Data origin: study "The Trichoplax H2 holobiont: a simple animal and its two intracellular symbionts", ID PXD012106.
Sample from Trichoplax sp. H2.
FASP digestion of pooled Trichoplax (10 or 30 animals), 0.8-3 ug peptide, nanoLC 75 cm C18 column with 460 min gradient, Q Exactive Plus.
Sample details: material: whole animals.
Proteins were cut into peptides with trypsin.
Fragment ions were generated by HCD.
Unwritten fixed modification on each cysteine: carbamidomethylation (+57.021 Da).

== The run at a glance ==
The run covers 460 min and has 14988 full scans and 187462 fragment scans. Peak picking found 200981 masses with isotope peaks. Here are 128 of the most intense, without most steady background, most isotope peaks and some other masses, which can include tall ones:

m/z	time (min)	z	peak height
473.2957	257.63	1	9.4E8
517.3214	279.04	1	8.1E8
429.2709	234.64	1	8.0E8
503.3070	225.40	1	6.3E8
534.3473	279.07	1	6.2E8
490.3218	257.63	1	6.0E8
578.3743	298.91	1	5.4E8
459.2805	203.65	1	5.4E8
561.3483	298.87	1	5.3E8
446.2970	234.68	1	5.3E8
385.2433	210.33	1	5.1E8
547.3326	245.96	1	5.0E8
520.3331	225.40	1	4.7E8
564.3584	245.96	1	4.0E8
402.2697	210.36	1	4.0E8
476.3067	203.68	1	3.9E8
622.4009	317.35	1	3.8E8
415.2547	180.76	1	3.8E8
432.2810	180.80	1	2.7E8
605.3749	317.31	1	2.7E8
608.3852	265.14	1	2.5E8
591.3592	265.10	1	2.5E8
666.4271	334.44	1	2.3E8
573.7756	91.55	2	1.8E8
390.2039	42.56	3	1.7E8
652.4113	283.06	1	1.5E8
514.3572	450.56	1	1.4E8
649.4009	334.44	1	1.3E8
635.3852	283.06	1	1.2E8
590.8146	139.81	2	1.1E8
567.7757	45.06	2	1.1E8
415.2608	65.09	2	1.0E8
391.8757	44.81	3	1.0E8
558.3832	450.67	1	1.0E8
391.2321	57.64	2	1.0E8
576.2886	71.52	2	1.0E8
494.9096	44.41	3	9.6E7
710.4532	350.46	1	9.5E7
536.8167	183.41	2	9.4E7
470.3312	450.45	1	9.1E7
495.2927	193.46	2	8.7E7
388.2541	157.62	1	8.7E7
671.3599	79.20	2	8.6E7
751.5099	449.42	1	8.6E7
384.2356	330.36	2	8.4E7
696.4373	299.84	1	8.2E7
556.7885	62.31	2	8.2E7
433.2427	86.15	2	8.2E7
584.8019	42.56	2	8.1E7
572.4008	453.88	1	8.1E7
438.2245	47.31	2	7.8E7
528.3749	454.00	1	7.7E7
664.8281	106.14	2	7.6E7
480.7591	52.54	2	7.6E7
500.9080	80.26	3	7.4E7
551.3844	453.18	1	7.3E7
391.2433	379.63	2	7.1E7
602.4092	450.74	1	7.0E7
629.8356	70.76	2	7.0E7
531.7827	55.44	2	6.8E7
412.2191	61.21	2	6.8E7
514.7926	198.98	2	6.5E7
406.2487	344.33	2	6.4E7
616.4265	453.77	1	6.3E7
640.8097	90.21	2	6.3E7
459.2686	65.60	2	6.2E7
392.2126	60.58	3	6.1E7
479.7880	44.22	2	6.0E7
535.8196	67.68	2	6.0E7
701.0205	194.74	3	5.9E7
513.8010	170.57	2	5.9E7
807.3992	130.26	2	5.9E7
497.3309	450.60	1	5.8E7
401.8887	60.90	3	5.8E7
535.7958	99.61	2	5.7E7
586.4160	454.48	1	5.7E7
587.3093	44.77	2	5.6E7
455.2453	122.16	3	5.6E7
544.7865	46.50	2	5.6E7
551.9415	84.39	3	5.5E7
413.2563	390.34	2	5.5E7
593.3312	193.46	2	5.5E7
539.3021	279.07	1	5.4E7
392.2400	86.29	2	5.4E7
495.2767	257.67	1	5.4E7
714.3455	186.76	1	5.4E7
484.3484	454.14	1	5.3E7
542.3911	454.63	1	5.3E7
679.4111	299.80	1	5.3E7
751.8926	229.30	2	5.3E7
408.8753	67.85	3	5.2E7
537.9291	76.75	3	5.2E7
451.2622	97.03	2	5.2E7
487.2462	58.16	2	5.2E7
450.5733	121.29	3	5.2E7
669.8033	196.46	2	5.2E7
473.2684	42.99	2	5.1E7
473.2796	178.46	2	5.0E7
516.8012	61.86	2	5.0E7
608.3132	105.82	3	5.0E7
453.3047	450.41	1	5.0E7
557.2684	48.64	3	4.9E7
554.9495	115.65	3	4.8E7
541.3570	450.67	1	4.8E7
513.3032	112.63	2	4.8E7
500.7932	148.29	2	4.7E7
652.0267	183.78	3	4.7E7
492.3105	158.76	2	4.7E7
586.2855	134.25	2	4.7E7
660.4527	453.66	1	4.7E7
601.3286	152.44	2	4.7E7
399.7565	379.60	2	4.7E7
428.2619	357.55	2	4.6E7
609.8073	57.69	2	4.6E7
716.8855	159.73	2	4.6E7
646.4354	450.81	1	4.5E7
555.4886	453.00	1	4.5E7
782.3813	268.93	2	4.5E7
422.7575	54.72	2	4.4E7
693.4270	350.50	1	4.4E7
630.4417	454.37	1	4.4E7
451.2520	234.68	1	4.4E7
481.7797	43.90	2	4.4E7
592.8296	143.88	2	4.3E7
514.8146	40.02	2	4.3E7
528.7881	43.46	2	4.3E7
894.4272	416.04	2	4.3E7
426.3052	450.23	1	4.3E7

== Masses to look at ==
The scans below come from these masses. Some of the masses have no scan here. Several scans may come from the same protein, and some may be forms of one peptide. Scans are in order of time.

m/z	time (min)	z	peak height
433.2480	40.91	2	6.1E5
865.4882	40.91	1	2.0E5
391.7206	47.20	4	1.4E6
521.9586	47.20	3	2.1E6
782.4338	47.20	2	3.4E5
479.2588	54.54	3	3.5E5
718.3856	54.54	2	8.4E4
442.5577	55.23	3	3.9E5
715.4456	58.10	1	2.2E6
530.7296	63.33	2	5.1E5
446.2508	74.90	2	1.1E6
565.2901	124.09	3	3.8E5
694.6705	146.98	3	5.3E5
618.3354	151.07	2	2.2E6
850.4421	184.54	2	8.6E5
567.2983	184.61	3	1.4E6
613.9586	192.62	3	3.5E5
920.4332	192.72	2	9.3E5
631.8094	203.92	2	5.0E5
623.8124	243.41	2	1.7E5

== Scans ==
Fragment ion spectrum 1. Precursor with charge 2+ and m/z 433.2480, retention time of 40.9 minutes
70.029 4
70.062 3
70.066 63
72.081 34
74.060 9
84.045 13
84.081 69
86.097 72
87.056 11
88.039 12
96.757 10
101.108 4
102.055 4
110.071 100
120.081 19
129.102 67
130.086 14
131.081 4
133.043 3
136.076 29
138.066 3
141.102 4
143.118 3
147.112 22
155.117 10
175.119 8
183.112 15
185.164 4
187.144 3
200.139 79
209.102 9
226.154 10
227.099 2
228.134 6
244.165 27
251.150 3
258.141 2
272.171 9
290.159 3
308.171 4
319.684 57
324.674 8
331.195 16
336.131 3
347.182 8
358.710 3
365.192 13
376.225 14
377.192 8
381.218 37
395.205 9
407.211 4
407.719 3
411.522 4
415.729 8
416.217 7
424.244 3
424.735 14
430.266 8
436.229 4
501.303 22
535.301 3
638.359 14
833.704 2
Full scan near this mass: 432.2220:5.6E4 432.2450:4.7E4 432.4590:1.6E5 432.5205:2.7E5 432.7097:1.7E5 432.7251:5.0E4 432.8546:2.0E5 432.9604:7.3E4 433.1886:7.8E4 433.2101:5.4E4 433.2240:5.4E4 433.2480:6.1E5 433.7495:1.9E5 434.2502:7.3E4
Candidate: NLHAVSPK [0.99]
Protein: 26S proteasome non-ATPase regulatory subunit 4 (TRIADDRAFT_36585, B3S8Y1, Trichoplax adhaerens)
Peak annotations:
70.029 4 = ?
70.062 3 = ?
70.066 63 = imm(P)
72.081 34 = imm(V)
74.060 9 = ?
84.045 13 = ?
84.081 69 = imm(K-NH3)
86.097 72 = imm(L/I)
87.056 11 = a1
88.039 12 = ?
96.757 10 = ?
101.108 4 = imm(K)
102.055 4 = ?
110.071 100 = imm(H)
120.081 19 = ?
129.102 67 = y1-H2O
130.086 14 = y1-NH3
131.081 4 = ?
133.043 3 = ?
136.076 29 = ?
138.066 3 = ?
141.102 4 = ?
143.118 3 = ?
147.112 22 = y1
155.117 10 = ?
175.119 8 = ?
183.112 15 = ?
185.164 4 = ?
187.144 3 = ?
200.139 79 = a2
209.102 9 = internal HA
226.154 10 = y2-H2O
227.099 2 = ?
228.134 6 = b2
244.165 27 = y2
251.150 3 = internal LH
258.141 2 = ?
272.171 9 = ?
290.159 3 = ?
308.171 4 = internal HAV
319.684 57 = y6²⁺
324.674 8 = ?
331.195 16 = y3
336.131 3 = ?
347.182 8 = b3-H2O
358.710 3 = ?
365.192 13 = b3
376.225 14 = y7²⁺
377.192 8 = ?
381.218 37 = ?
395.205 9 = internal HAVS
407.211 4 = ?
407.719 3 = ?
411.522 4 = ?
415.729 8 = ?
416.217 7 = ?
424.244 3 = p-H2O²⁺
424.735 14 = p-NH3²⁺
430.266 8 = y4
436.229 4 = b4
501.303 22 = y5
535.301 3 = b5
638.359 14 = y6
833.704 2 = ?

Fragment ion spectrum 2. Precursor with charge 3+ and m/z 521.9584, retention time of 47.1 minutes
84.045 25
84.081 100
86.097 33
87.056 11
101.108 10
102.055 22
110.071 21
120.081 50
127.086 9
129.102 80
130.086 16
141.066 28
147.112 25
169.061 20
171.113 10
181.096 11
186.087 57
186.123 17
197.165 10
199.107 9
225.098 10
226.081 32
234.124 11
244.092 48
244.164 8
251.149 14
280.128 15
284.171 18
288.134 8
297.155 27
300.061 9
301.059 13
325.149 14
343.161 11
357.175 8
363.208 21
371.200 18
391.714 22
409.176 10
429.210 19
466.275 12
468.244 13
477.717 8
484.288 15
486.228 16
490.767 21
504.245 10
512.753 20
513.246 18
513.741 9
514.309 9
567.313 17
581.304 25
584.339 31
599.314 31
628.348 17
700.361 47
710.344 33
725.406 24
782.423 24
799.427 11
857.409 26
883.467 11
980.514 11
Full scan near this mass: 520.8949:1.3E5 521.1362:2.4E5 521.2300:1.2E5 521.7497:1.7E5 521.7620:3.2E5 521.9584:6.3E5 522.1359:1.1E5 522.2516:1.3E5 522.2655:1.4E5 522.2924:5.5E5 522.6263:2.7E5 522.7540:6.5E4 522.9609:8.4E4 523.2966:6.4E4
Candidate: KIENVPTGPNNRPK [0.99]
Protein: Peptidyl-prolyl cis-trans isomerase (TRIADDRAFT_27270, B3RZX1, Trichoplax adhaerens)
Peak annotations:
84.045 25 = imm(E-H2O)
84.081 100 = imm(K-NH3)
86.097 33 = imm(L/I)
87.056 11 = imm(N)
101.108 10 = a1
102.055 22 = imm(E)
110.071 21 = ?
120.081 50 = ?
127.086 9 = ?
129.102 80 = y1-H2O
130.086 16 = y1-NH3
141.066 28 = ?
147.112 25 = y1
169.061 20 = ?
171.113 10 = ?
181.096 11 = ?
186.087 57 = ?
186.123 17 = ?
197.165 10 = ?
199.107 9 = ?
225.098 10 = ?
226.081 32 = ?
234.124 11 = ?
244.092 48 = ?
244.164 8 = y2
251.149 14 = ?
280.128 15 = ?
284.171 18 = ?
288.134 8 = ?
297.155 27 = ?
300.061 9 = ?
301.059 13 = ?
325.149 14 = ?
343.161 11 = ?
357.175 8 = internal IEN
363.208 21 = y6²⁺
371.200 18 = ?
391.714 22 = y7²⁺
409.176 10 = ?
429.210 19 = ?
466.275 12 = ?
468.244 13 = b4-NH3
477.717 8 = ?
484.288 15 = ?
486.228 16 = ?
490.767 21 = y9²⁺
504.245 10 = ?
512.753 20 = ?
513.246 18 = ?
513.741 9 = ?
514.309 9 = y4
567.313 17 = b5-NH3
581.304 25 = ?
584.339 31 = b5
599.314 31 = ?
628.348 17 = y5
700.361 47 = ?
710.344 33 = ?
725.406 24 = y6
782.423 24 = y7
799.427 11 = ?
857.409 26 = ?
883.467 11 = y8
980.514 11 = y9
Probable second peptide in the scan: ENVTDLSHK, 2+, precursor 521.76. Ions: b2 244.092, y2 284.171, b3 343.161, y3 371.200, y4 484.288, y5 599.314, y6 700.361, y7 799.427

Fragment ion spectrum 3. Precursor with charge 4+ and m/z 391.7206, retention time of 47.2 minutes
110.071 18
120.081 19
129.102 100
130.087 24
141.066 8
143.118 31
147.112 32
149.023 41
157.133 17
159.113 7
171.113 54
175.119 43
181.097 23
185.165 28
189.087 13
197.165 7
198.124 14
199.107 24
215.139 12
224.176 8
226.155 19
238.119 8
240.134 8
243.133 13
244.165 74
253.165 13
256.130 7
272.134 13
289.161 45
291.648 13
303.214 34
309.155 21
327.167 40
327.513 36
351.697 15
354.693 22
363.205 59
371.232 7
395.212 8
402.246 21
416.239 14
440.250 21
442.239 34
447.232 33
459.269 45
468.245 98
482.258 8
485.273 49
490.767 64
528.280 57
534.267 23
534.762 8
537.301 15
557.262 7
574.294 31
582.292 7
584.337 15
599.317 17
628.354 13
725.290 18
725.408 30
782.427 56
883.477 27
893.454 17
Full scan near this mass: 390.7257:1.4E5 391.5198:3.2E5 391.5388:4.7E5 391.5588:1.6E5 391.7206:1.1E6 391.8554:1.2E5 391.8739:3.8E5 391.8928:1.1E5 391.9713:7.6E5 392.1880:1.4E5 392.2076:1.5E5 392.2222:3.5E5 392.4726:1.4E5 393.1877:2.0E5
The same neutral mass as scan 2, at another charge and at about the same time. Shared peaks include that scan's b5, y1, y2, y5, y6, y6²⁺, y8 and y9²⁺.
Candidate: KIENVPTGPNNRPK [0.99]
Protein: Peptidyl-prolyl cis-trans isomerase (TRIADDRAFT_27270, B3RZX1, Trichoplax adhaerens)
Peak annotations:
110.071 18 = ?
120.081 19 = ?
129.102 100 = y1-H2O
130.087 24 = y1-NH3
141.066 8 = ?
143.118 31 = ?
147.112 32 = y1
149.023 41 = ?
157.133 17 = ?
159.113 7 = ?
171.113 54 = internal PT-CO
175.119 43 = ?
181.097 23 = internal PT-H2O
185.165 28 = ?
189.087 13 = ?
197.165 7 = ?
198.124 14 = ?
199.107 24 = internal PT
215.139 12 = internal IE-CO
224.176 8 = b2-H2O
226.155 19 = y2-H2O
238.119 8 = internal PTG-H2O
240.134 8 = ?
243.133 13 = internal IE
244.165 74 = y2
253.165 13 = ?
256.130 7 = internal PTG
272.134 13 = ?
289.161 45 = ?
291.648 13 = ?
303.214 34 = ?
309.155 21 = ?
327.167 40 = ?
327.513 36 = y9³⁺
351.697 15 = ?
354.693 22 = y6-NH3²⁺
363.205 59 = y6²⁺
371.232 7 = b3
395.212 8 = ?
402.246 21 = ?
416.239 14 = ?
440.250 21 = ?
442.239 34 = y8²⁺
447.232 33 = ?
459.269 45 = ?
468.245 98 = b4-NH3
482.258 8 = y9-NH3²⁺
485.273 49 = b4
490.767 64 = y9²⁺
528.280 57 = ?
534.267 23 = ?
534.762 8 = ?
537.301 15 = ?
557.262 7 = ?
574.294 31 = b11-NH3²⁺
582.292 7 = ?
584.337 15 = b5
599.317 17 = ?
628.354 13 = y5
725.290 18 = ?
725.408 30 = y6
782.427 56 = b7
883.477 27 = y8
893.454 17 = ?

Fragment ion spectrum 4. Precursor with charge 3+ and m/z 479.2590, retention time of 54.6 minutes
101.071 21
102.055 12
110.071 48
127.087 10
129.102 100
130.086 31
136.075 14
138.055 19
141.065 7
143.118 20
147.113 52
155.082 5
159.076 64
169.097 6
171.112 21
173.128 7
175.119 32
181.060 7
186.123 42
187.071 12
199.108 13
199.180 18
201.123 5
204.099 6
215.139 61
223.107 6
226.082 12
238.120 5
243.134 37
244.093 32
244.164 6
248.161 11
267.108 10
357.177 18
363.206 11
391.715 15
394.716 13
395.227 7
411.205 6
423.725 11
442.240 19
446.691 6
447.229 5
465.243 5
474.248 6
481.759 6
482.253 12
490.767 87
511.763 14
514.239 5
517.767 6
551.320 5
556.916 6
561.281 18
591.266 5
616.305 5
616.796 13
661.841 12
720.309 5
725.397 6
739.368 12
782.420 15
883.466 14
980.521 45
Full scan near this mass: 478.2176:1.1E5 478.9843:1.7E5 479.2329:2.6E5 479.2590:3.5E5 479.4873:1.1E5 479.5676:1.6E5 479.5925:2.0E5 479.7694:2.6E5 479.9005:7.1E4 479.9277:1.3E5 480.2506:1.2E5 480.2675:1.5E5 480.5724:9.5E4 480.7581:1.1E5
Relative to scan 3, this peptide measures about 128.10 Da lighter. The peaks in common include scan 3's y1, y2, y6, y6²⁺, y8, y8²⁺ and y9²⁺. Moved by the same mass: scan 3's b3 to 243.134 (b2 here), b4 to 357.177 (b3 here).
Candidate: IENVPTGPNNRPK [0.99]
Protein: Peptidyl-prolyl cis-trans isomerase (TRIADDRAFT_27270, B3RZX1, Trichoplax adhaerens)
Peak annotations:
101.071 21 = ?
102.055 12 = imm(E)
110.071 48 = ?
127.087 10 = ?
129.102 100 = y1-H2O
130.086 31 = y1-NH3
136.075 14 = ?
138.055 19 = ?
141.065 7 = ?
143.118 20 = ?
147.113 52 = y1
155.082 5 = ?
159.076 64 = ?
169.097 6 = ?
171.112 21 = ?
173.128 7 = ?
175.119 32 = ?
181.060 7 = ?
186.123 42 = ?
187.071 12 = ?
199.108 13 = ?
199.180 18 = ?
201.123 5 = ?
204.099 6 = ?
215.139 61 = a2
223.107 6 = ?
226.082 12 = ?
238.120 5 = ?
243.134 37 = b2
244.093 32 = ?
244.164 6 = y2
248.161 11 = ?
267.108 10 = ?
357.177 18 = b3
363.206 11 = y6²⁺
391.715 15 = y7²⁺
394.716 13 = ?
395.227 7 = ?
411.205 6 = ?
423.725 11 = ?
442.240 19 = y8²⁺
446.691 6 = ?
447.229 5 = ?
465.243 5 = ?
474.248 6 = ?
481.759 6 = y9-H2O²⁺
482.253 12 = y9-NH3²⁺
490.767 87 = y9²⁺
511.763 14 = ?
514.239 5 = ?
517.767 6 = ?
551.320 5 = ?
556.916 6 = ?
561.281 18 = ?
591.266 5 = ?
616.305 5 = ?
616.796 13 = ?
661.841 12 = y12²⁺
720.309 5 = ?
725.397 6 = y6
739.368 12 = ?
782.420 15 = y7
883.466 14 = y8
980.521 45 = y9

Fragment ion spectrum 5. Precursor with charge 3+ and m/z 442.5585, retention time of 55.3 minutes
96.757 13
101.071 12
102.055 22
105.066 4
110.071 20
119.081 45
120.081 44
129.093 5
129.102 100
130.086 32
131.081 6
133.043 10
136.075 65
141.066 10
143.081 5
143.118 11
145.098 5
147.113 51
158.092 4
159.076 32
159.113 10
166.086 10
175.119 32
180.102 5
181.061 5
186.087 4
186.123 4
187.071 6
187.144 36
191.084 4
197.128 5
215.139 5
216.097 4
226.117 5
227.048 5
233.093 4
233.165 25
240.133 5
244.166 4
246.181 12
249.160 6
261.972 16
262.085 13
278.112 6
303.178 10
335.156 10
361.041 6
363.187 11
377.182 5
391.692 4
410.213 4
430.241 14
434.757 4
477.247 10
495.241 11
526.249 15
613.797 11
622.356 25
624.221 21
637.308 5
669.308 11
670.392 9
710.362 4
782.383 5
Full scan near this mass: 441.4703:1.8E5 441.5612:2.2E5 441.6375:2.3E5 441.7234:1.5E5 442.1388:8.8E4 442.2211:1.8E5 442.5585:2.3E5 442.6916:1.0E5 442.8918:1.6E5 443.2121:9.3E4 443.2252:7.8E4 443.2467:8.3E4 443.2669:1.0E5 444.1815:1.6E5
Candidate: VSADKDAIYSEK [0.99]
Protein: Uncharacterized protein (TRIADDRAFT_55063, B3RQP3, Trichoplax adhaerens)
Peak annotations:
96.757 13 = ?
101.071 12 = ?
102.055 22 = imm(E)
105.066 4 = ?
110.071 20 = ?
119.081 45 = ?
120.081 44 = ?
129.093 5 = ?
129.102 100 = y1-H2O
130.086 32 = y1-NH3
131.081 6 = ?
133.043 10 = ?
136.075 65 = imm(Y)
141.066 10 = ?
143.081 5 = ?
143.118 11 = ?
145.098 5 = ?
147.113 51 = y1
158.092 4 = ?
159.076 32 = ?
159.113 10 = a2
166.086 10 = ?
175.119 32 = ?
180.102 5 = ?
181.061 5 = ?
186.087 4 = ?
186.123 4 = ?
187.071 6 = ?
187.144 36 = ?
191.084 4 = ?
197.128 5 = ?
215.139 5 = ?
216.097 4 = ?
226.117 5 = ?
227.048 5 = ?
233.093 4 = ?
233.165 25 = ?
240.133 5 = b3-H2O
244.166 4 = ?
246.181 12 = ?
249.160 6 = ?
261.972 16 = ?
262.085 13 = ?
278.112 6 = ?
303.178 10 = ?
335.156 10 = ?
361.041 6 = ?
363.187 11 = y3
377.182 5 = ?
391.692 4 = ?
410.213 4 = ?
430.241 14 = ?
434.757 4 = ?
477.247 10 = y8²⁺
495.241 11 = ?
526.249 15 = y4
613.797 11 = y11²⁺
622.356 25 = ?
624.221 21 = ?
637.308 5 = ?
669.308 11 = b7-H2O
670.392 9 = ?
710.362 4 = y6
782.383 5 = ?

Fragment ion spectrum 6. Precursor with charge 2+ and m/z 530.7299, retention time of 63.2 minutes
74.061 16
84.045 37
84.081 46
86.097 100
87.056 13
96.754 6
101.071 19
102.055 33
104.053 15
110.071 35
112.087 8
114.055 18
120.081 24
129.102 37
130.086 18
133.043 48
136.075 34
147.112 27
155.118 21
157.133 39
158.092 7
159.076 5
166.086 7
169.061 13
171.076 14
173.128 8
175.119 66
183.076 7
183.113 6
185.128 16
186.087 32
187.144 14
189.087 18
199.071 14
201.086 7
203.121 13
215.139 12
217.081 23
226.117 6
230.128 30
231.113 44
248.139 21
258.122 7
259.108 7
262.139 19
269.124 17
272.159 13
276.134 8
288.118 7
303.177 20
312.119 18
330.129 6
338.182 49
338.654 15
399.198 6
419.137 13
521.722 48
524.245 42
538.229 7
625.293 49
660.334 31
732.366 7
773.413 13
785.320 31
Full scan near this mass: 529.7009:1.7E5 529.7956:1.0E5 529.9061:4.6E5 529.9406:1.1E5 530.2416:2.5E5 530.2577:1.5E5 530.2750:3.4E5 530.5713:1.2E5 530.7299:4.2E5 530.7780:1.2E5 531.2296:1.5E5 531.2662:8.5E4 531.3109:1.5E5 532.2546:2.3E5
Candidate: QFCTGEYR [0.99]
Protein: Peptidyl-prolyl cis-trans isomerase (TRIADDRAFT_27270, B3RZX1, Trichoplax adhaerens)
Peak annotations:
74.061 16 = imm(T)
84.045 37 = imm(E-H2O)
84.081 46 = ?
86.097 100 = ?
87.056 13 = ?
96.754 6 = ?
101.071 19 = a1
102.055 33 = imm(E)
104.053 15 = ?
110.071 35 = ?
112.087 8 = imm(R-NH3)
114.055 18 = ?
120.081 24 = imm(F)
129.102 37 = ?
130.086 18 = ?
133.043 48 = imm(C(cam))
136.075 34 = imm(Y)
147.112 27 = ?
155.118 21 = ?
157.133 39 = ?
158.092 7 = y1-NH3
159.076 5 = ?
166.086 7 = ?
169.061 13 = ?
171.076 14 = ?
173.128 8 = ?
175.119 66 = y1
183.076 7 = ?
183.113 6 = ?
185.128 16 = ?
186.087 32 = ?
187.144 14 = ?
189.087 18 = ?
199.071 14 = ?
201.086 7 = ?
203.121 13 = ?
215.139 12 = ?
217.081 23 = ?
226.117 6 = ?
230.128 30 = ?
231.113 44 = ?
248.139 21 = a2
258.122 7 = b2-H2O
259.108 7 = b2-NH3
262.139 19 = ?
269.124 17 = ?
272.159 13 = ?
276.134 8 = b2
288.118 7 = internal TGE
303.177 20 = ?
312.119 18 = ?
330.129 6 = ?
338.182 49 = y2
338.654 15 = ?
399.198 6 = ?
419.137 13 = b3-NH3
521.722 48 = p-H2O²⁺
524.245 42 = y4
538.229 7 = ?
625.293 49 = y5
660.334 31 = ?
732.366 7 = ?
773.413 13 = ?
785.320 31 = y6

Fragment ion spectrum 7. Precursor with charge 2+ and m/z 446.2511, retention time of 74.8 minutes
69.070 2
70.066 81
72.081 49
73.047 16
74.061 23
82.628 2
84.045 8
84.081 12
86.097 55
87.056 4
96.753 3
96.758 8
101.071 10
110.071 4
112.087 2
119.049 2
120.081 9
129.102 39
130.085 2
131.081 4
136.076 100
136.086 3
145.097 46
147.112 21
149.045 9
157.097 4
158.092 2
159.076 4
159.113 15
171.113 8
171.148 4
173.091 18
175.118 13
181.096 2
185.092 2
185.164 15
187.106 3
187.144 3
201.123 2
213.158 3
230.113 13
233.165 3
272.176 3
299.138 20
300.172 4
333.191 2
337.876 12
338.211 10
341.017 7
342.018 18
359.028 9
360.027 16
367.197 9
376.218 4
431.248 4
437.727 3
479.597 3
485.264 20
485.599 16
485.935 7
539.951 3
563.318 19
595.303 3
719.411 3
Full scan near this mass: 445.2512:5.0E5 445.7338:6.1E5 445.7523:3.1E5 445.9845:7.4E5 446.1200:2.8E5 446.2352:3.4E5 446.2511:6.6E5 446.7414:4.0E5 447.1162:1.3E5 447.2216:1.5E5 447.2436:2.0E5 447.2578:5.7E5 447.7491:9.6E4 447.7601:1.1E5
Candidate: TAGVPVGYK [0.90]
Protein: Peptidyl-prolyl cis-trans isomerase (TRIADDRAFT_27270, B3RZX1, Trichoplax adhaerens)
Peak annotations:
69.070 2 = ?
70.066 81 = imm(P)
72.081 49 = imm(V)
73.047 16 = ?
74.061 23 = a1
82.628 2 = ?
84.045 8 = ?
84.081 12 = imm(K-NH3)
86.097 55 = ?
87.056 4 = ?
96.753 3 = ?
96.758 8 = ?
101.071 10 = ?
110.071 4 = ?
112.087 2 = ?
119.049 2 = ?
120.081 9 = ?
129.102 39 = y1-H2O
130.085 2 = y1-NH3
131.081 4 = ?
136.076 100 = imm(Y)
136.086 3 = ?
145.097 46 = a2
147.112 21 = y1
149.045 9 = ?
157.097 4 = internal GV
158.092 2 = ?
159.076 4 = ?
159.113 15 = ?
171.113 8 = ?
171.148 4 = ?
173.091 18 = b2
175.118 13 = ?
181.096 2 = ?
185.092 2 = ?
185.164 15 = ?
187.106 3 = ?
187.144 3 = ?
201.123 2 = ?
213.158 3 = ?
230.113 13 = b3
233.165 3 = ?
272.176 3 = ?
299.138 20 = ?
300.172 4 = ?
333.191 2 = ?
337.876 12 = ?
338.211 10 = ?
341.017 7 = ?
342.018 18 = ?
359.028 9 = ?
360.027 16 = ?
367.197 9 = y3
376.218 4 = ?
431.248 4 = ?
437.727 3 = ?
479.597 3 = ?
485.264 20 = ?
485.599 16 = ?
485.935 7 = ?
539.951 3 = ?
563.318 19 = y5
595.303 3 = ?
719.411 3 = y7

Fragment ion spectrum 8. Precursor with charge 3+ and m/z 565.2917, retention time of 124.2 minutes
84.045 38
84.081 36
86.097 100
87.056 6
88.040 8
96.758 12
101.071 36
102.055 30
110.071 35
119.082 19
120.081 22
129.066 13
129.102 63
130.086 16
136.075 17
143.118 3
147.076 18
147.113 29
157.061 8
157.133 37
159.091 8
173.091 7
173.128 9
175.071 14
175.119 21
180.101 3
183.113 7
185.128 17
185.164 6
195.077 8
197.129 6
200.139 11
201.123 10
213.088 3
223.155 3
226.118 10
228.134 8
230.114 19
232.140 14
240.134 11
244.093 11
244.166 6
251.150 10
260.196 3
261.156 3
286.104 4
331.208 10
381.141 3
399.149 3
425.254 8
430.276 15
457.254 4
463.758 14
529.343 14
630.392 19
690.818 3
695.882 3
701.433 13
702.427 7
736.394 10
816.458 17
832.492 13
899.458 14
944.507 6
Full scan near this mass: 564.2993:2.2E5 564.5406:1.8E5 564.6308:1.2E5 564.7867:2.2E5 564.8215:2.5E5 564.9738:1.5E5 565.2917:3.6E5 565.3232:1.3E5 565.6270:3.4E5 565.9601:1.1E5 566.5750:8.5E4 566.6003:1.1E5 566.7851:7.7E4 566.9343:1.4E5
Candidate: SSETAEEKPAVSAFIK [0.90]
Protein: Uncharacterized protein (TRIADDRAFT_55063, B3RQP3, Trichoplax adhaerens)
Peak annotations:
84.045 38 = imm(E-H2O)
84.081 36 = imm(K-NH3)
86.097 100 = imm(L/I)
87.056 6 = ?
88.040 8 = ?
96.758 12 = ?
101.071 36 = ?
102.055 30 = imm(E)
110.071 35 = ?
119.082 19 = ?
120.081 22 = imm(F)
129.066 13 = ?
129.102 63 = y1-H2O
130.086 16 = y1-NH3
136.075 17 = ?
143.118 3 = ?
147.076 18 = a2
147.113 29 = y1
157.061 8 = b2-H2O
157.133 37 = ?
159.091 8 = ?
173.091 7 = ?
173.128 9 = ?
175.071 14 = b2
175.119 21 = ?
180.101 3 = ?
183.113 7 = ?
185.128 17 = ?
185.164 6 = ?
195.077 8 = ?
197.129 6 = ?
200.139 11 = ?
201.123 10 = ?
213.088 3 = ?
223.155 3 = ?
226.118 10 = ?
228.134 8 = ?
230.114 19 = ?
232.140 14 = ?
240.134 11 = ?
244.093 11 = ?
244.166 6 = ?
251.150 10 = ?
260.196 3 = y2
261.156 3 = ?
286.104 4 = b3-H2O
331.208 10 = ?
381.141 3 = ?
399.149 3 = ?
425.254 8 = ?
430.276 15 = ?
457.254 4 = ?
463.758 14 = ?
529.343 14 = ?
630.392 19 = ?
690.818 3 = ?
695.882 3 = y13²⁺
701.433 13 = ?
702.427 7 = ?
736.394 10 = ?
816.458 17 = ?
832.492 13 = y8
899.458 14 = ?
944.507 6 = ?

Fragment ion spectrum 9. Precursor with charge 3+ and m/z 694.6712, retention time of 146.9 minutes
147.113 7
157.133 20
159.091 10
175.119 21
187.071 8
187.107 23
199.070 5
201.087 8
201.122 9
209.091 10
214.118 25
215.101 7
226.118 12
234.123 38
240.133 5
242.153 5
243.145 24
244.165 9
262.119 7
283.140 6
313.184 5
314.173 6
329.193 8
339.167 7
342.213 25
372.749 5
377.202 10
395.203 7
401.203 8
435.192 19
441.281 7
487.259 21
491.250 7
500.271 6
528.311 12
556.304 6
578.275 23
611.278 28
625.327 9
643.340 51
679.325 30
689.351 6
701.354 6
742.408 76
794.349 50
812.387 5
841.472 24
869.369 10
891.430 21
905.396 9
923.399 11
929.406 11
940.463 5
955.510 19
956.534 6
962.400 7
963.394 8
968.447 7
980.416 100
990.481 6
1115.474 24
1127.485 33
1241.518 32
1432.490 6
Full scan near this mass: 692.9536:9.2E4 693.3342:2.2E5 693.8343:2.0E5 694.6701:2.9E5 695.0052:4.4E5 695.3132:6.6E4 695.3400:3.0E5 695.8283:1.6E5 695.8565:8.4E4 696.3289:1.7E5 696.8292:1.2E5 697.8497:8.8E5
Candidate: NKVSVDVVNFGEDTSNTEK [0.99]
Protein: 26S proteasome non-ATPase regulatory subunit 4 (TRIADDRAFT_36585, B3S8Y1, Trichoplax adhaerens)
Peak annotations:
147.113 7 = y1
157.133 20 = ?
159.091 10 = ?
175.119 21 = ?
187.071 8 = internal GE
187.107 23 = internal VS
199.070 5 = ?
201.087 8 = ?
201.122 9 = ?
209.091 10 = ?
214.118 25 = internal VN
215.101 7 = internal VD
226.118 12 = b2-NH3
234.123 38 = internal NF-CO
240.133 5 = ?
242.153 5 = ?
243.145 24 = b2
244.165 9 = ?
262.119 7 = internal NF
283.140 6 = ?
313.184 5 = internal VVN
314.173 6 = ?
329.193 8 = ?
339.167 7 = ?
342.213 25 = b3
372.749 5 = ?
377.202 10 = y3
395.203 7 = ?
401.203 8 = internal VSVD
435.192 19 = ?
441.281 7 = ?
487.259 21 = ?
491.250 7 = y4
500.271 6 = ?
528.311 12 = b5
556.304 6 = ?
578.275 23 = y5
611.278 28 = ?
625.327 9 = b6-H2O
643.340 51 = b6
679.325 30 = y6
689.351 6 = ?
701.354 6 = ?
742.408 76 = b7
794.349 50 = y7
812.387 5 = ?
841.472 24 = b8
869.369 10 = ?
891.430 21 = ?
905.396 9 = ?
923.399 11 = y8
929.406 11 = ?
940.463 5 = ?
955.510 19 = b9
956.534 6 = ?
962.400 7 = y9-H2O
963.394 8 = y9-NH3
968.447 7 = b18²⁺
980.416 100 = y9
990.481 6 = ?
1115.474 24 = ?
1127.485 33 = y10
1241.518 32 = y11
1432.490 6 = ?

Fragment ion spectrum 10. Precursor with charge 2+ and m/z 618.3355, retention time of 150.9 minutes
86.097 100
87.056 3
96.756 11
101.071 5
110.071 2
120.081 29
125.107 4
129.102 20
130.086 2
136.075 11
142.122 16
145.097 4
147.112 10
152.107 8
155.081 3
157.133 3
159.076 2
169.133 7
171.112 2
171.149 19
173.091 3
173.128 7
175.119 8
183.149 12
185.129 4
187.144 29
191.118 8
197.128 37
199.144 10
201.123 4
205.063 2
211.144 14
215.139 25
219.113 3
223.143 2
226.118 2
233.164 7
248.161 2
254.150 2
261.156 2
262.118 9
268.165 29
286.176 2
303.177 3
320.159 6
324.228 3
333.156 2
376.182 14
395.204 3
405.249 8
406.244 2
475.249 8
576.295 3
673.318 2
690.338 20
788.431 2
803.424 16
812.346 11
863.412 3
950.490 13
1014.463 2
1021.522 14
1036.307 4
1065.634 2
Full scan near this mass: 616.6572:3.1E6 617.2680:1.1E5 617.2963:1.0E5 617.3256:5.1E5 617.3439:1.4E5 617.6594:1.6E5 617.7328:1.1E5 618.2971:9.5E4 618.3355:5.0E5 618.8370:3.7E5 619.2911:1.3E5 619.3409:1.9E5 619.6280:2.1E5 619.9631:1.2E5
Candidate: LTAFINTVNDK [0.99]
Protein: 26S proteasome non-ATPase regulatory subunit 4 (TRIADDRAFT_36585, B3S8Y1, Trichoplax adhaerens)
Peak annotations:
86.097 100 = imm(L/I)
87.056 3 = imm(N)
96.756 11 = ?
101.071 5 = ?
110.071 2 = ?
120.081 29 = imm(F)
125.107 4 = ?
129.102 20 = y1-H2O
130.086 2 = y1-NH3
136.075 11 = ?
142.122 16 = ?
145.097 4 = internal TA-CO
147.112 10 = y1
152.107 8 = ?
155.081 3 = internal TA-H2O
157.133 3 = ?
159.076 2 = ?
169.133 7 = ?
171.112 2 = ?
171.149 19 = ?
173.091 3 = internal TA
173.128 7 = internal TV-CO
175.119 8 = ?
183.149 12 = ?
185.129 4 = ?
187.144 29 = a2
191.118 8 = internal AF-CO
197.128 37 = b2-H2O
199.144 10 = ?
201.123 4 = internal TV
205.063 2 = ?
211.144 14 = ?
215.139 25 = b2
219.113 3 = internal AF
223.143 2 = ?
226.118 2 = ?
233.164 7 = internal FI-CO
248.161 2 = ?
254.150 2 = ?
261.156 2 = internal FI
262.118 9 = ?
268.165 29 = b3-H2O
286.176 2 = b3
303.177 3 = ?
320.159 6 = internal TAF
324.228 3 = ?
333.156 2 = ?
376.182 14 = y3
395.204 3 = ?
405.249 8 = ?
406.244 2 = ?
475.249 8 = y4
576.295 3 = y5
673.318 2 = y6-NH3
690.338 20 = y6
788.431 2 = ?
803.424 16 = y7
812.346 11 = ?
863.412 3 = ?
950.490 13 = y8
1014.463 2 = ?
1021.522 14 = y9
1036.307 4 = ?
1065.634 2 = ?

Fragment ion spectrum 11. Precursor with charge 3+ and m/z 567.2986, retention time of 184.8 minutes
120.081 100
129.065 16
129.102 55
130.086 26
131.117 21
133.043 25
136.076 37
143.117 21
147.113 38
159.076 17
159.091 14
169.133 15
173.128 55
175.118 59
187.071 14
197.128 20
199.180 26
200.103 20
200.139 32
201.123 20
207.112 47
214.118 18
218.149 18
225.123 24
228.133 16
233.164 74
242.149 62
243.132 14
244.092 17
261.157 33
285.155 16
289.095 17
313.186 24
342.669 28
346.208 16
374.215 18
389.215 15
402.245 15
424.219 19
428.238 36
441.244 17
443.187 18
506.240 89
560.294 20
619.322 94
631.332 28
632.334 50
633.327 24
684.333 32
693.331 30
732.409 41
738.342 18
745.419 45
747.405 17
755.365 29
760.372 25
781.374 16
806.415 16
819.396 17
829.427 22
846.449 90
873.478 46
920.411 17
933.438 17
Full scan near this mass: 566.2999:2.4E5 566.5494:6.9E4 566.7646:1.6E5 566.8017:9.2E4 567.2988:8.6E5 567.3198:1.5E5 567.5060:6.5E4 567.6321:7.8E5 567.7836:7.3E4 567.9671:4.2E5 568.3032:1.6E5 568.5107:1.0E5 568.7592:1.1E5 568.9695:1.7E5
Candidate: IQAQQDAVNLLCQAK [0.99]
Protein: 26S proteasome non-ATPase regulatory subunit 4 (TRIADDRAFT_36585, B3S8Y1, Trichoplax adhaerens)
Peak annotations:
120.081 100 = ?
129.065 16 = ?
129.102 55 = y1-H2O
130.086 26 = y1-NH3
131.117 21 = ?
133.043 25 = imm(C(cam))
136.076 37 = ?
143.117 21 = ?
147.113 38 = y1
159.076 17 = ?
159.091 14 = ?
169.133 15 = ?
173.128 55 = ?
175.118 59 = ?
187.071 14 = ?
197.128 20 = ?
199.180 26 = ?
200.103 20 = ?
200.139 32 = y2-H2O
201.123 20 = y2-NH3
207.112 47 = ?
214.118 18 = ?
218.149 18 = y2
225.123 24 = b2-NH3
228.133 16 = ?
233.164 74 = ?
242.149 62 = b2
243.132 14 = ?
244.092 17 = ?
261.157 33 = ?
285.155 16 = internal AVN
289.095 17 = ?
313.186 24 = b3
342.669 28 = ?
346.208 16 = y3
374.215 18 = ?
389.215 15 = ?
402.245 15 = ?
424.219 19 = b4-NH3
428.238 36 = ?
441.244 17 = b4
443.187 18 = internal AQQD
506.240 89 = y4
560.294 20 = ?
619.322 94 = y5
631.332 28 = ?
632.334 50 = ?
633.327 24 = ?
684.333 32 = b6
693.331 30 = ?
732.409 41 = y6
738.342 18 = b7-NH3
745.419 45 = ?
747.405 17 = ?
755.365 29 = b7
760.372 25 = ?
781.374 16 = ?
806.415 16 = ?
819.396 17 = ?
829.427 22 = y7-NH3
846.449 90 = y7
873.478 46 = ?
920.411 17 = ?
933.438 17 = ?

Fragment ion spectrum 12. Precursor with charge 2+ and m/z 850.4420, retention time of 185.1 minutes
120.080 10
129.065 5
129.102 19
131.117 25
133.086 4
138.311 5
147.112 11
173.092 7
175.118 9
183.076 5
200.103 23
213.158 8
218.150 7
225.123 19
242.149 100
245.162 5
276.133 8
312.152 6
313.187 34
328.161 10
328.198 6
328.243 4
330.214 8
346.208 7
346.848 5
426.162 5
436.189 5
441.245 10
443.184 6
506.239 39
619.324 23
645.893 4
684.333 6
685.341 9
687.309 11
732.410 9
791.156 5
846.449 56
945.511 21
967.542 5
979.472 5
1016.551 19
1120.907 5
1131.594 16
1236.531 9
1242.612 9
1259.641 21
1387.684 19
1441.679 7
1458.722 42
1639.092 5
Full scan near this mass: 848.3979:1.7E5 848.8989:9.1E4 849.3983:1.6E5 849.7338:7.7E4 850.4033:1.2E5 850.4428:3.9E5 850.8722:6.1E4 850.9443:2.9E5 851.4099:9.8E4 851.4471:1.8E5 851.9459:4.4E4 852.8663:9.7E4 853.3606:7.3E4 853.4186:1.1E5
The same neutral mass as scan 11, in a different charge state and at about the same time. Recurring here: that scan's b6, y1, y2, y3, y4, y5, y6 and y7.
Candidate: IQAQQDAVNLLCQAK [0.99]
Protein: 26S proteasome non-ATPase regulatory subunit 4 (TRIADDRAFT_36585, B3S8Y1, Trichoplax adhaerens)
Peak annotations:
120.080 10 = ?
129.065 5 = ?
129.102 19 = y1-H2O
131.117 25 = ?
133.086 4 = ?
138.311 5 = ?
147.112 11 = y1
173.092 7 = ?
175.118 9 = ?
183.076 5 = ?
200.103 23 = internal QA
213.158 8 = ?
218.150 7 = y2
225.123 19 = b2-NH3
242.149 100 = b2
245.162 5 = ?
276.133 8 = ?
312.152 6 = ?
313.187 34 = b3
328.161 10 = internal QAQ
328.198 6 = y3-H2O
328.243 4 = ?
330.214 8 = ?
346.208 7 = y3
346.848 5 = ?
426.162 5 = ?
436.189 5 = ?
441.245 10 = b4
443.184 6 = ?
506.239 39 = y4
619.324 23 = y5
645.893 4 = ?
684.333 6 = b6
685.341 9 = y12-H2O²⁺
687.309 11 = ?
732.410 9 = y6
791.156 5 = ?
846.449 56 = y7
945.511 21 = y8
967.542 5 = ?
979.472 5 = ?
1016.551 19 = y9
1120.907 5 = ?
1131.594 16 = y10
1236.531 9 = ?
1242.612 9 = y11-NH3
1259.641 21 = y11
1387.684 19 = y12
1441.679 7 = ?
1458.722 42 = y13
1639.092 5 = ?

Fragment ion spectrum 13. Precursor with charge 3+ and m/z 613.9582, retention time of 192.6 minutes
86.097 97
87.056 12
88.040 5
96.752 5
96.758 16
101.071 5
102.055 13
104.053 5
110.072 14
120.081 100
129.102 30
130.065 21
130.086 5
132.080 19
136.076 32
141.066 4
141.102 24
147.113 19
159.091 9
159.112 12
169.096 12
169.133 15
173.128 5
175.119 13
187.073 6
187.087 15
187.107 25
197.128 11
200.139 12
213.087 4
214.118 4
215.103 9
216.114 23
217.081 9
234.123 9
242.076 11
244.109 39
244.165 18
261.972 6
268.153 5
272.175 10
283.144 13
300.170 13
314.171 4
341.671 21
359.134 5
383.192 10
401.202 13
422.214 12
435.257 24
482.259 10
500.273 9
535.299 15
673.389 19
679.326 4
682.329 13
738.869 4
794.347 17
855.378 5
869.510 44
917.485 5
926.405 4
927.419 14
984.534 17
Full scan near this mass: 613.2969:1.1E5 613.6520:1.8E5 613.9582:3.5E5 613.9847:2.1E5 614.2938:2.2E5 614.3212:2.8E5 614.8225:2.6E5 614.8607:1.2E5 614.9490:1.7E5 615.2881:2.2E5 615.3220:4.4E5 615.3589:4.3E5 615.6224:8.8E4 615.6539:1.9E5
Compared with scan 9, this peptide measures about 242.14 Da lighter. Recurring here: that scan's y1, y6 and y7. Moved by the same mass: scan 9's b6 to 401.202 (b4 here), b7 to 500.273 (b5 here).
Candidate: VSVDVVNFGEDTSNTEK [0.90]
Protein: 26S proteasome non-ATPase regulatory subunit 4 (TRIADDRAFT_36585, B3S8Y1, Trichoplax adhaerens)
Peak annotations:
86.097 97 = ?
87.056 12 = imm(N)
88.040 5 = imm(D)
96.752 5 = ?
96.758 16 = ?
101.071 5 = ?
102.055 13 = imm(E)
104.053 5 = ?
110.072 14 = ?
120.081 100 = imm(F)
129.102 30 = y1-H2O
130.065 21 = ?
130.086 5 = y1-NH3
132.080 19 = ?
136.076 32 = ?
141.066 4 = ?
141.102 24 = ?
147.113 19 = y1
159.091 9 = ?
159.112 12 = a2
169.096 12 = b2-H2O
169.133 15 = ?
173.128 5 = ?
175.119 13 = ?
187.073 6 = ?
187.087 15 = ?
187.107 25 = b2
197.128 11 = ?
200.139 12 = ?
213.087 4 = ?
214.118 4 = ?
215.103 9 = ?
216.114 23 = ?
217.081 9 = ?
234.123 9 = ?
242.076 11 = ?
244.109 39 = ?
244.165 18 = ?
261.972 6 = ?
268.153 5 = ?
272.175 10 = ?
283.144 13 = ?
300.170 13 = ?
314.171 4 = internal VDV
341.671 21 = ?
359.134 5 = ?
383.192 10 = b4-H2O
401.202 13 = b4
422.214 12 = ?
435.257 24 = ?
482.259 10 = b5-H2O
500.273 9 = b5
535.299 15 = ?
673.389 19 = ?
679.326 4 = y6
682.329 13 = ?
738.869 4 = ?
794.347 17 = y7
855.378 5 = ?
869.510 44 = ?
917.485 5 = b9
926.405 4 = ?
927.419 14 = ?
984.534 17 = ?

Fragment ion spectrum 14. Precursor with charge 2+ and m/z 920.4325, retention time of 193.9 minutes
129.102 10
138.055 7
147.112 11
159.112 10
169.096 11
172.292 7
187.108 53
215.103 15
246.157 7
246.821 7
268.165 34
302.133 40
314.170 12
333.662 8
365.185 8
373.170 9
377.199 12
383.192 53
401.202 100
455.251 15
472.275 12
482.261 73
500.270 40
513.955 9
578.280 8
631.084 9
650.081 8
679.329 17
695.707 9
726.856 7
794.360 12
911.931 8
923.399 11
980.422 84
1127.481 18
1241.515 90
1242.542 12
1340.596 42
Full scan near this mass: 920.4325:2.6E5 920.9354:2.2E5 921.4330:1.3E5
The same neutral mass as scan 13, at another charge. The peaks in common include that scan's b2, b4, b5, y1, y6 and y7.
Candidate: VSVDVVNFGEDTSNTEK [0.99]
Protein: 26S proteasome non-ATPase regulatory subunit 4 (TRIADDRAFT_36585, B3S8Y1, Trichoplax adhaerens)
Peak annotations:
129.102 10 = y1-H2O
138.055 7 = ?
147.112 11 = y1
159.112 10 = a2
169.096 11 = b2-H2O
172.292 7 = ?
187.108 53 = b2
215.103 15 = internal VD
246.157 7 = ?
246.821 7 = ?
268.165 34 = b3-H2O
302.133 40 = internal SVD
314.170 12 = internal VDV
333.662 8 = ?
365.185 8 = ?
373.170 9 = ?
377.199 12 = y3
383.192 53 = b4-H2O
401.202 100 = b4
455.251 15 = ?
472.275 12 = a5
482.261 73 = b5-H2O
500.270 40 = b5
513.955 9 = ?
578.280 8 = y5
631.084 9 = ?
650.081 8 = ?
679.329 17 = y6
695.707 9 = ?
726.856 7 = ?
794.360 12 = y7
911.931 8 = p-NH3²⁺
923.399 11 = y8
980.422 84 = y9
1127.481 18 = y10
1241.515 90 = y11
1242.542 12 = ?
1340.596 42 = y12

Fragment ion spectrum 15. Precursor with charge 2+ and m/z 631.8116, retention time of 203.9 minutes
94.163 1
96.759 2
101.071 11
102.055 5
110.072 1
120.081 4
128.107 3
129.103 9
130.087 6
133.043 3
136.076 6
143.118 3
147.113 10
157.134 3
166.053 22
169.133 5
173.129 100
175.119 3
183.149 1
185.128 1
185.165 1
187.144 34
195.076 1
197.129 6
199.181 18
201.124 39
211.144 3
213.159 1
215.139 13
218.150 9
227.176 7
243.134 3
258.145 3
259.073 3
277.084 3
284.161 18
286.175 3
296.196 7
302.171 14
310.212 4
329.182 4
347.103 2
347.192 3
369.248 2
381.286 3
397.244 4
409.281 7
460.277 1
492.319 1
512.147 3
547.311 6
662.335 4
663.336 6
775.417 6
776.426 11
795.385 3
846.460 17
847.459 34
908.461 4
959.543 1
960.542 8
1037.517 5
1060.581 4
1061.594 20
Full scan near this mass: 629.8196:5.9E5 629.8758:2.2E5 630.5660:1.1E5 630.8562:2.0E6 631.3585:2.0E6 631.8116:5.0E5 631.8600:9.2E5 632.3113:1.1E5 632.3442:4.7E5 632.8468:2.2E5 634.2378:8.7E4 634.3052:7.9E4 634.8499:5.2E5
Candidate: LPVVITQCGEM(ox) [0.90]
Protein: Peptidyl-prolyl cis-trans isomerase (TRIADDRAFT_27270, B3RZX1, Trichoplax adhaerens)
Peak annotations:
94.163 1 = ?
96.759 2 = ?
101.071 11 = imm(Q)
102.055 5 = imm(E)
110.072 1 = ?
120.081 4 = ?
128.107 3 = ?
129.103 9 = ?
130.087 6 = ?
133.043 3 = imm(C(cam))
136.076 6 = ?
143.118 3 = ?
147.113 10 = ?
157.134 3 = ?
166.053 22 = y1
169.133 5 = ?
173.129 100 = ?
175.119 3 = ?
183.149 1 = a2
185.128 1 = ?
185.165 1 = ?
187.144 34 = ?
195.076 1 = ?
197.129 6 = ?
199.181 18 = ?
201.124 39 = ?
211.144 3 = b2
213.159 1 = ?
215.139 13 = ?
218.150 9 = ?
227.176 7 = ?
243.134 3 = ?
258.145 3 = ?
259.073 3 = ?
277.084 3 = y2-H2O
284.161 18 = ?
286.175 3 = ?
296.196 7 = ?
302.171 14 = ?
310.212 4 = b3
329.182 4 = ?
347.103 2 = ?
347.192 3 = ?
369.248 2 = ?
381.286 3 = a4
397.244 4 = ?
409.281 7 = b4
460.277 1 = ?
492.319 1 = ?
512.147 3 = y4
547.311 6 = ?
662.335 4 = ?
663.336 6 = ?
775.417 6 = ?
776.426 11 = ?
795.385 3 = ?
846.460 17 = ?
847.459 34 = ?
908.461 4 = ?
959.543 1 = ?
960.542 8 = ?
1037.517 5 = ?
1060.581 4 = ?
1061.594 20 = ?
Probable second peptide in the scan: TVTIALDSLEAK, 2+, precursor 630.86. Ions: y1 147.113, b2 201.124, y2 218.150, b3 302.171, y3 347.192, y4 460.277, y5 547.311, y6 662.335, y7 775.417, y8 846.460, y9 959.543

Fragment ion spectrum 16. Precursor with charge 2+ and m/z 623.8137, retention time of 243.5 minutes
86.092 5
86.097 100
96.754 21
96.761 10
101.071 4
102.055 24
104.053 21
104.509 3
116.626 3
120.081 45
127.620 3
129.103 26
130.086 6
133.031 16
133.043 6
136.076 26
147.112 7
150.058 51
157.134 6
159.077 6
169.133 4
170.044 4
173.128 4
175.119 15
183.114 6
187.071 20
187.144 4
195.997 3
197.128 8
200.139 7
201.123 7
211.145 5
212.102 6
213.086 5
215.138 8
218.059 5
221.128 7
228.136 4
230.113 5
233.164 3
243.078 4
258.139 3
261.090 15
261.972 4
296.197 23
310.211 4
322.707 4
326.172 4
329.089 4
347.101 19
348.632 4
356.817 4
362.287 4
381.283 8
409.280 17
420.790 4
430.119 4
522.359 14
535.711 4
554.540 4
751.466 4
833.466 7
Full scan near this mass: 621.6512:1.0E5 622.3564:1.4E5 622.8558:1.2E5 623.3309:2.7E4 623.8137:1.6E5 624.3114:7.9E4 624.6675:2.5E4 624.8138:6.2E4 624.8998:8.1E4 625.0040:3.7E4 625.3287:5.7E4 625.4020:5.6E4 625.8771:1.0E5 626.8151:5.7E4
Compared with scan 15, this peptide measures about 16.00 Da lighter. The peaks in common include scan 15's b2, b3 and b4. Shifted by that mass: scan 15's y1 to 150.058.
Candidate: LPVVITQCGEM [0.99]
Protein: Peptidyl-prolyl cis-trans isomerase (TRIADDRAFT_27270, B3RZX1, Trichoplax adhaerens)
Peak annotations:
86.092 5 = ?
86.097 100 = imm(L/I)
96.754 21 = ?
96.761 10 = ?
101.071 4 = imm(Q)
102.055 24 = imm(E)
104.053 21 = imm(M)
104.509 3 = ?
116.626 3 = ?
120.081 45 = ?
127.620 3 = ?
129.103 26 = ?
130.086 6 = ?
133.031 16 = ?
133.043 6 = imm(C(cam))
136.076 26 = ?
147.112 7 = ?
150.058 51 = y1
157.134 6 = ?
159.077 6 = ?
169.133 4 = ?
170.044 4 = ?
173.128 4 = ?
175.119 15 = ?
183.114 6 = ?
187.071 20 = ?
187.144 4 = ?
195.997 3 = ?
197.128 8 = ?
200.139 7 = ?
201.123 7 = ?
211.145 5 = b2
212.102 6 = ?
213.086 5 = ?
215.138 8 = ?
218.059 5 = ?
221.128 7 = ?
228.136 4 = ?
230.113 5 = ?
233.164 3 = ?
243.078 4 = ?
258.139 3 = ?
261.090 15 = y2-H2O
261.972 4 = ?
296.197 23 = internal PVV
310.211 4 = b3
322.707 4 = ?
326.172 4 = ?
329.089 4 = internal CGE-H2O
347.101 19 = internal CGE
348.632 4 = ?
356.817 4 = ?
362.287 4 = ?
381.283 8 = a4
409.280 17 = b4
420.790 4 = ?
430.119 4 = ?
522.359 14 = b5
535.711 4 = ?
554.540 4 = ?
751.466 4 = b7
833.466 7 = ?

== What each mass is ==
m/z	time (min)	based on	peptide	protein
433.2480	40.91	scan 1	NLHAVSPK	26S proteasome non-ATPase regulatory subunit 4 (B3S8Y1)
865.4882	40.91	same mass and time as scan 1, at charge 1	NLHAVSPK	26S proteasome non-ATPase regulatory subunit 4 (B3S8Y1)
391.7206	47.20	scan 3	KIENVPTGPNNRPK	Peptidyl-prolyl cis-trans isomerase (B3RZX1)
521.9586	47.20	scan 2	KIENVPTGPNNRPK	Peptidyl-prolyl cis-trans isomerase (B3RZX1)
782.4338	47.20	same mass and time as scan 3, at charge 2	KIENVPTGPNNRPK	Peptidyl-prolyl cis-trans isomerase (B3RZX1)
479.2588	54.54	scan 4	IENVPTGPNNRPK	Peptidyl-prolyl cis-trans isomerase (B3RZX1)
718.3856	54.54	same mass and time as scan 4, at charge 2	IENVPTGPNNRPK	Peptidyl-prolyl cis-trans isomerase (B3RZX1)
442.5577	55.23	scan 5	VSADKDAIYSEK	Uncharacterized protein (B3RQP3)
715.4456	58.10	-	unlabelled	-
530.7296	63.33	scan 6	QFCTGEYR	Peptidyl-prolyl cis-trans isomerase (B3RZX1)
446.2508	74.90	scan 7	TAGVPVGYK	Peptidyl-prolyl cis-trans isomerase (B3RZX1)
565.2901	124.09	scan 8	SSETAEEKPAVSAFIK	Uncharacterized protein (B3RQP3)
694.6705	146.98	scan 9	NKVSVDVVNFGEDTSNTEK	26S proteasome non-ATPase regulatory subunit 4 (B3S8Y1)
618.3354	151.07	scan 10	LTAFINTVNDK	26S proteasome non-ATPase regulatory subunit 4 (B3S8Y1)
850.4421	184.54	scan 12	IQAQQDAVNLLCQAK	26S proteasome non-ATPase regulatory subunit 4 (B3S8Y1)
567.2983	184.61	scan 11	IQAQQDAVNLLCQAK	26S proteasome non-ATPase regulatory subunit 4 (B3S8Y1)
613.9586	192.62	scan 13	VSVDVVNFGEDTSNTEK	26S proteasome non-ATPase regulatory subunit 4 (B3S8Y1)
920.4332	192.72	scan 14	VSVDVVNFGEDTSNTEK	26S proteasome non-ATPase regulatory subunit 4 (B3S8Y1)
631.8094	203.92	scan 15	LPVVITQCGEM(ox)	Peptidyl-prolyl cis-trans isomerase (B3RZX1)
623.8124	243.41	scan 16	LPVVITQCGEM	Peptidyl-prolyl cis-trans isomerase (B3RZX1)

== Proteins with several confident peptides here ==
- Scans 1, 9, 10, 11, 12, 13 and 14: 5 peptides of 26S proteasome non-ATPase regulatory subunit 4 (TRIADDRAFT_36585, B3S8Y1, Trichoplax adhaerens). These scans cover residues 26-40, 74-81 and 134-163 of its 364 residues.
- Scans 2, 3, 4, 6, 7, 15 and 16: 5 peptides of Peptidyl-prolyl cis-trans isomerase (TRIADDRAFT_27270, B3RZX1, Trichoplax adhaerens). These scans cover residues 45-61 and 156-180 of its 180 residues.
- Scans 5 and 8: 2 peptides of Uncharacterized protein (TRIADDRAFT_55063, B3RQP3, Trichoplax adhaerens). These scans cover residues 94-105 and 239-254 of its 391 residues.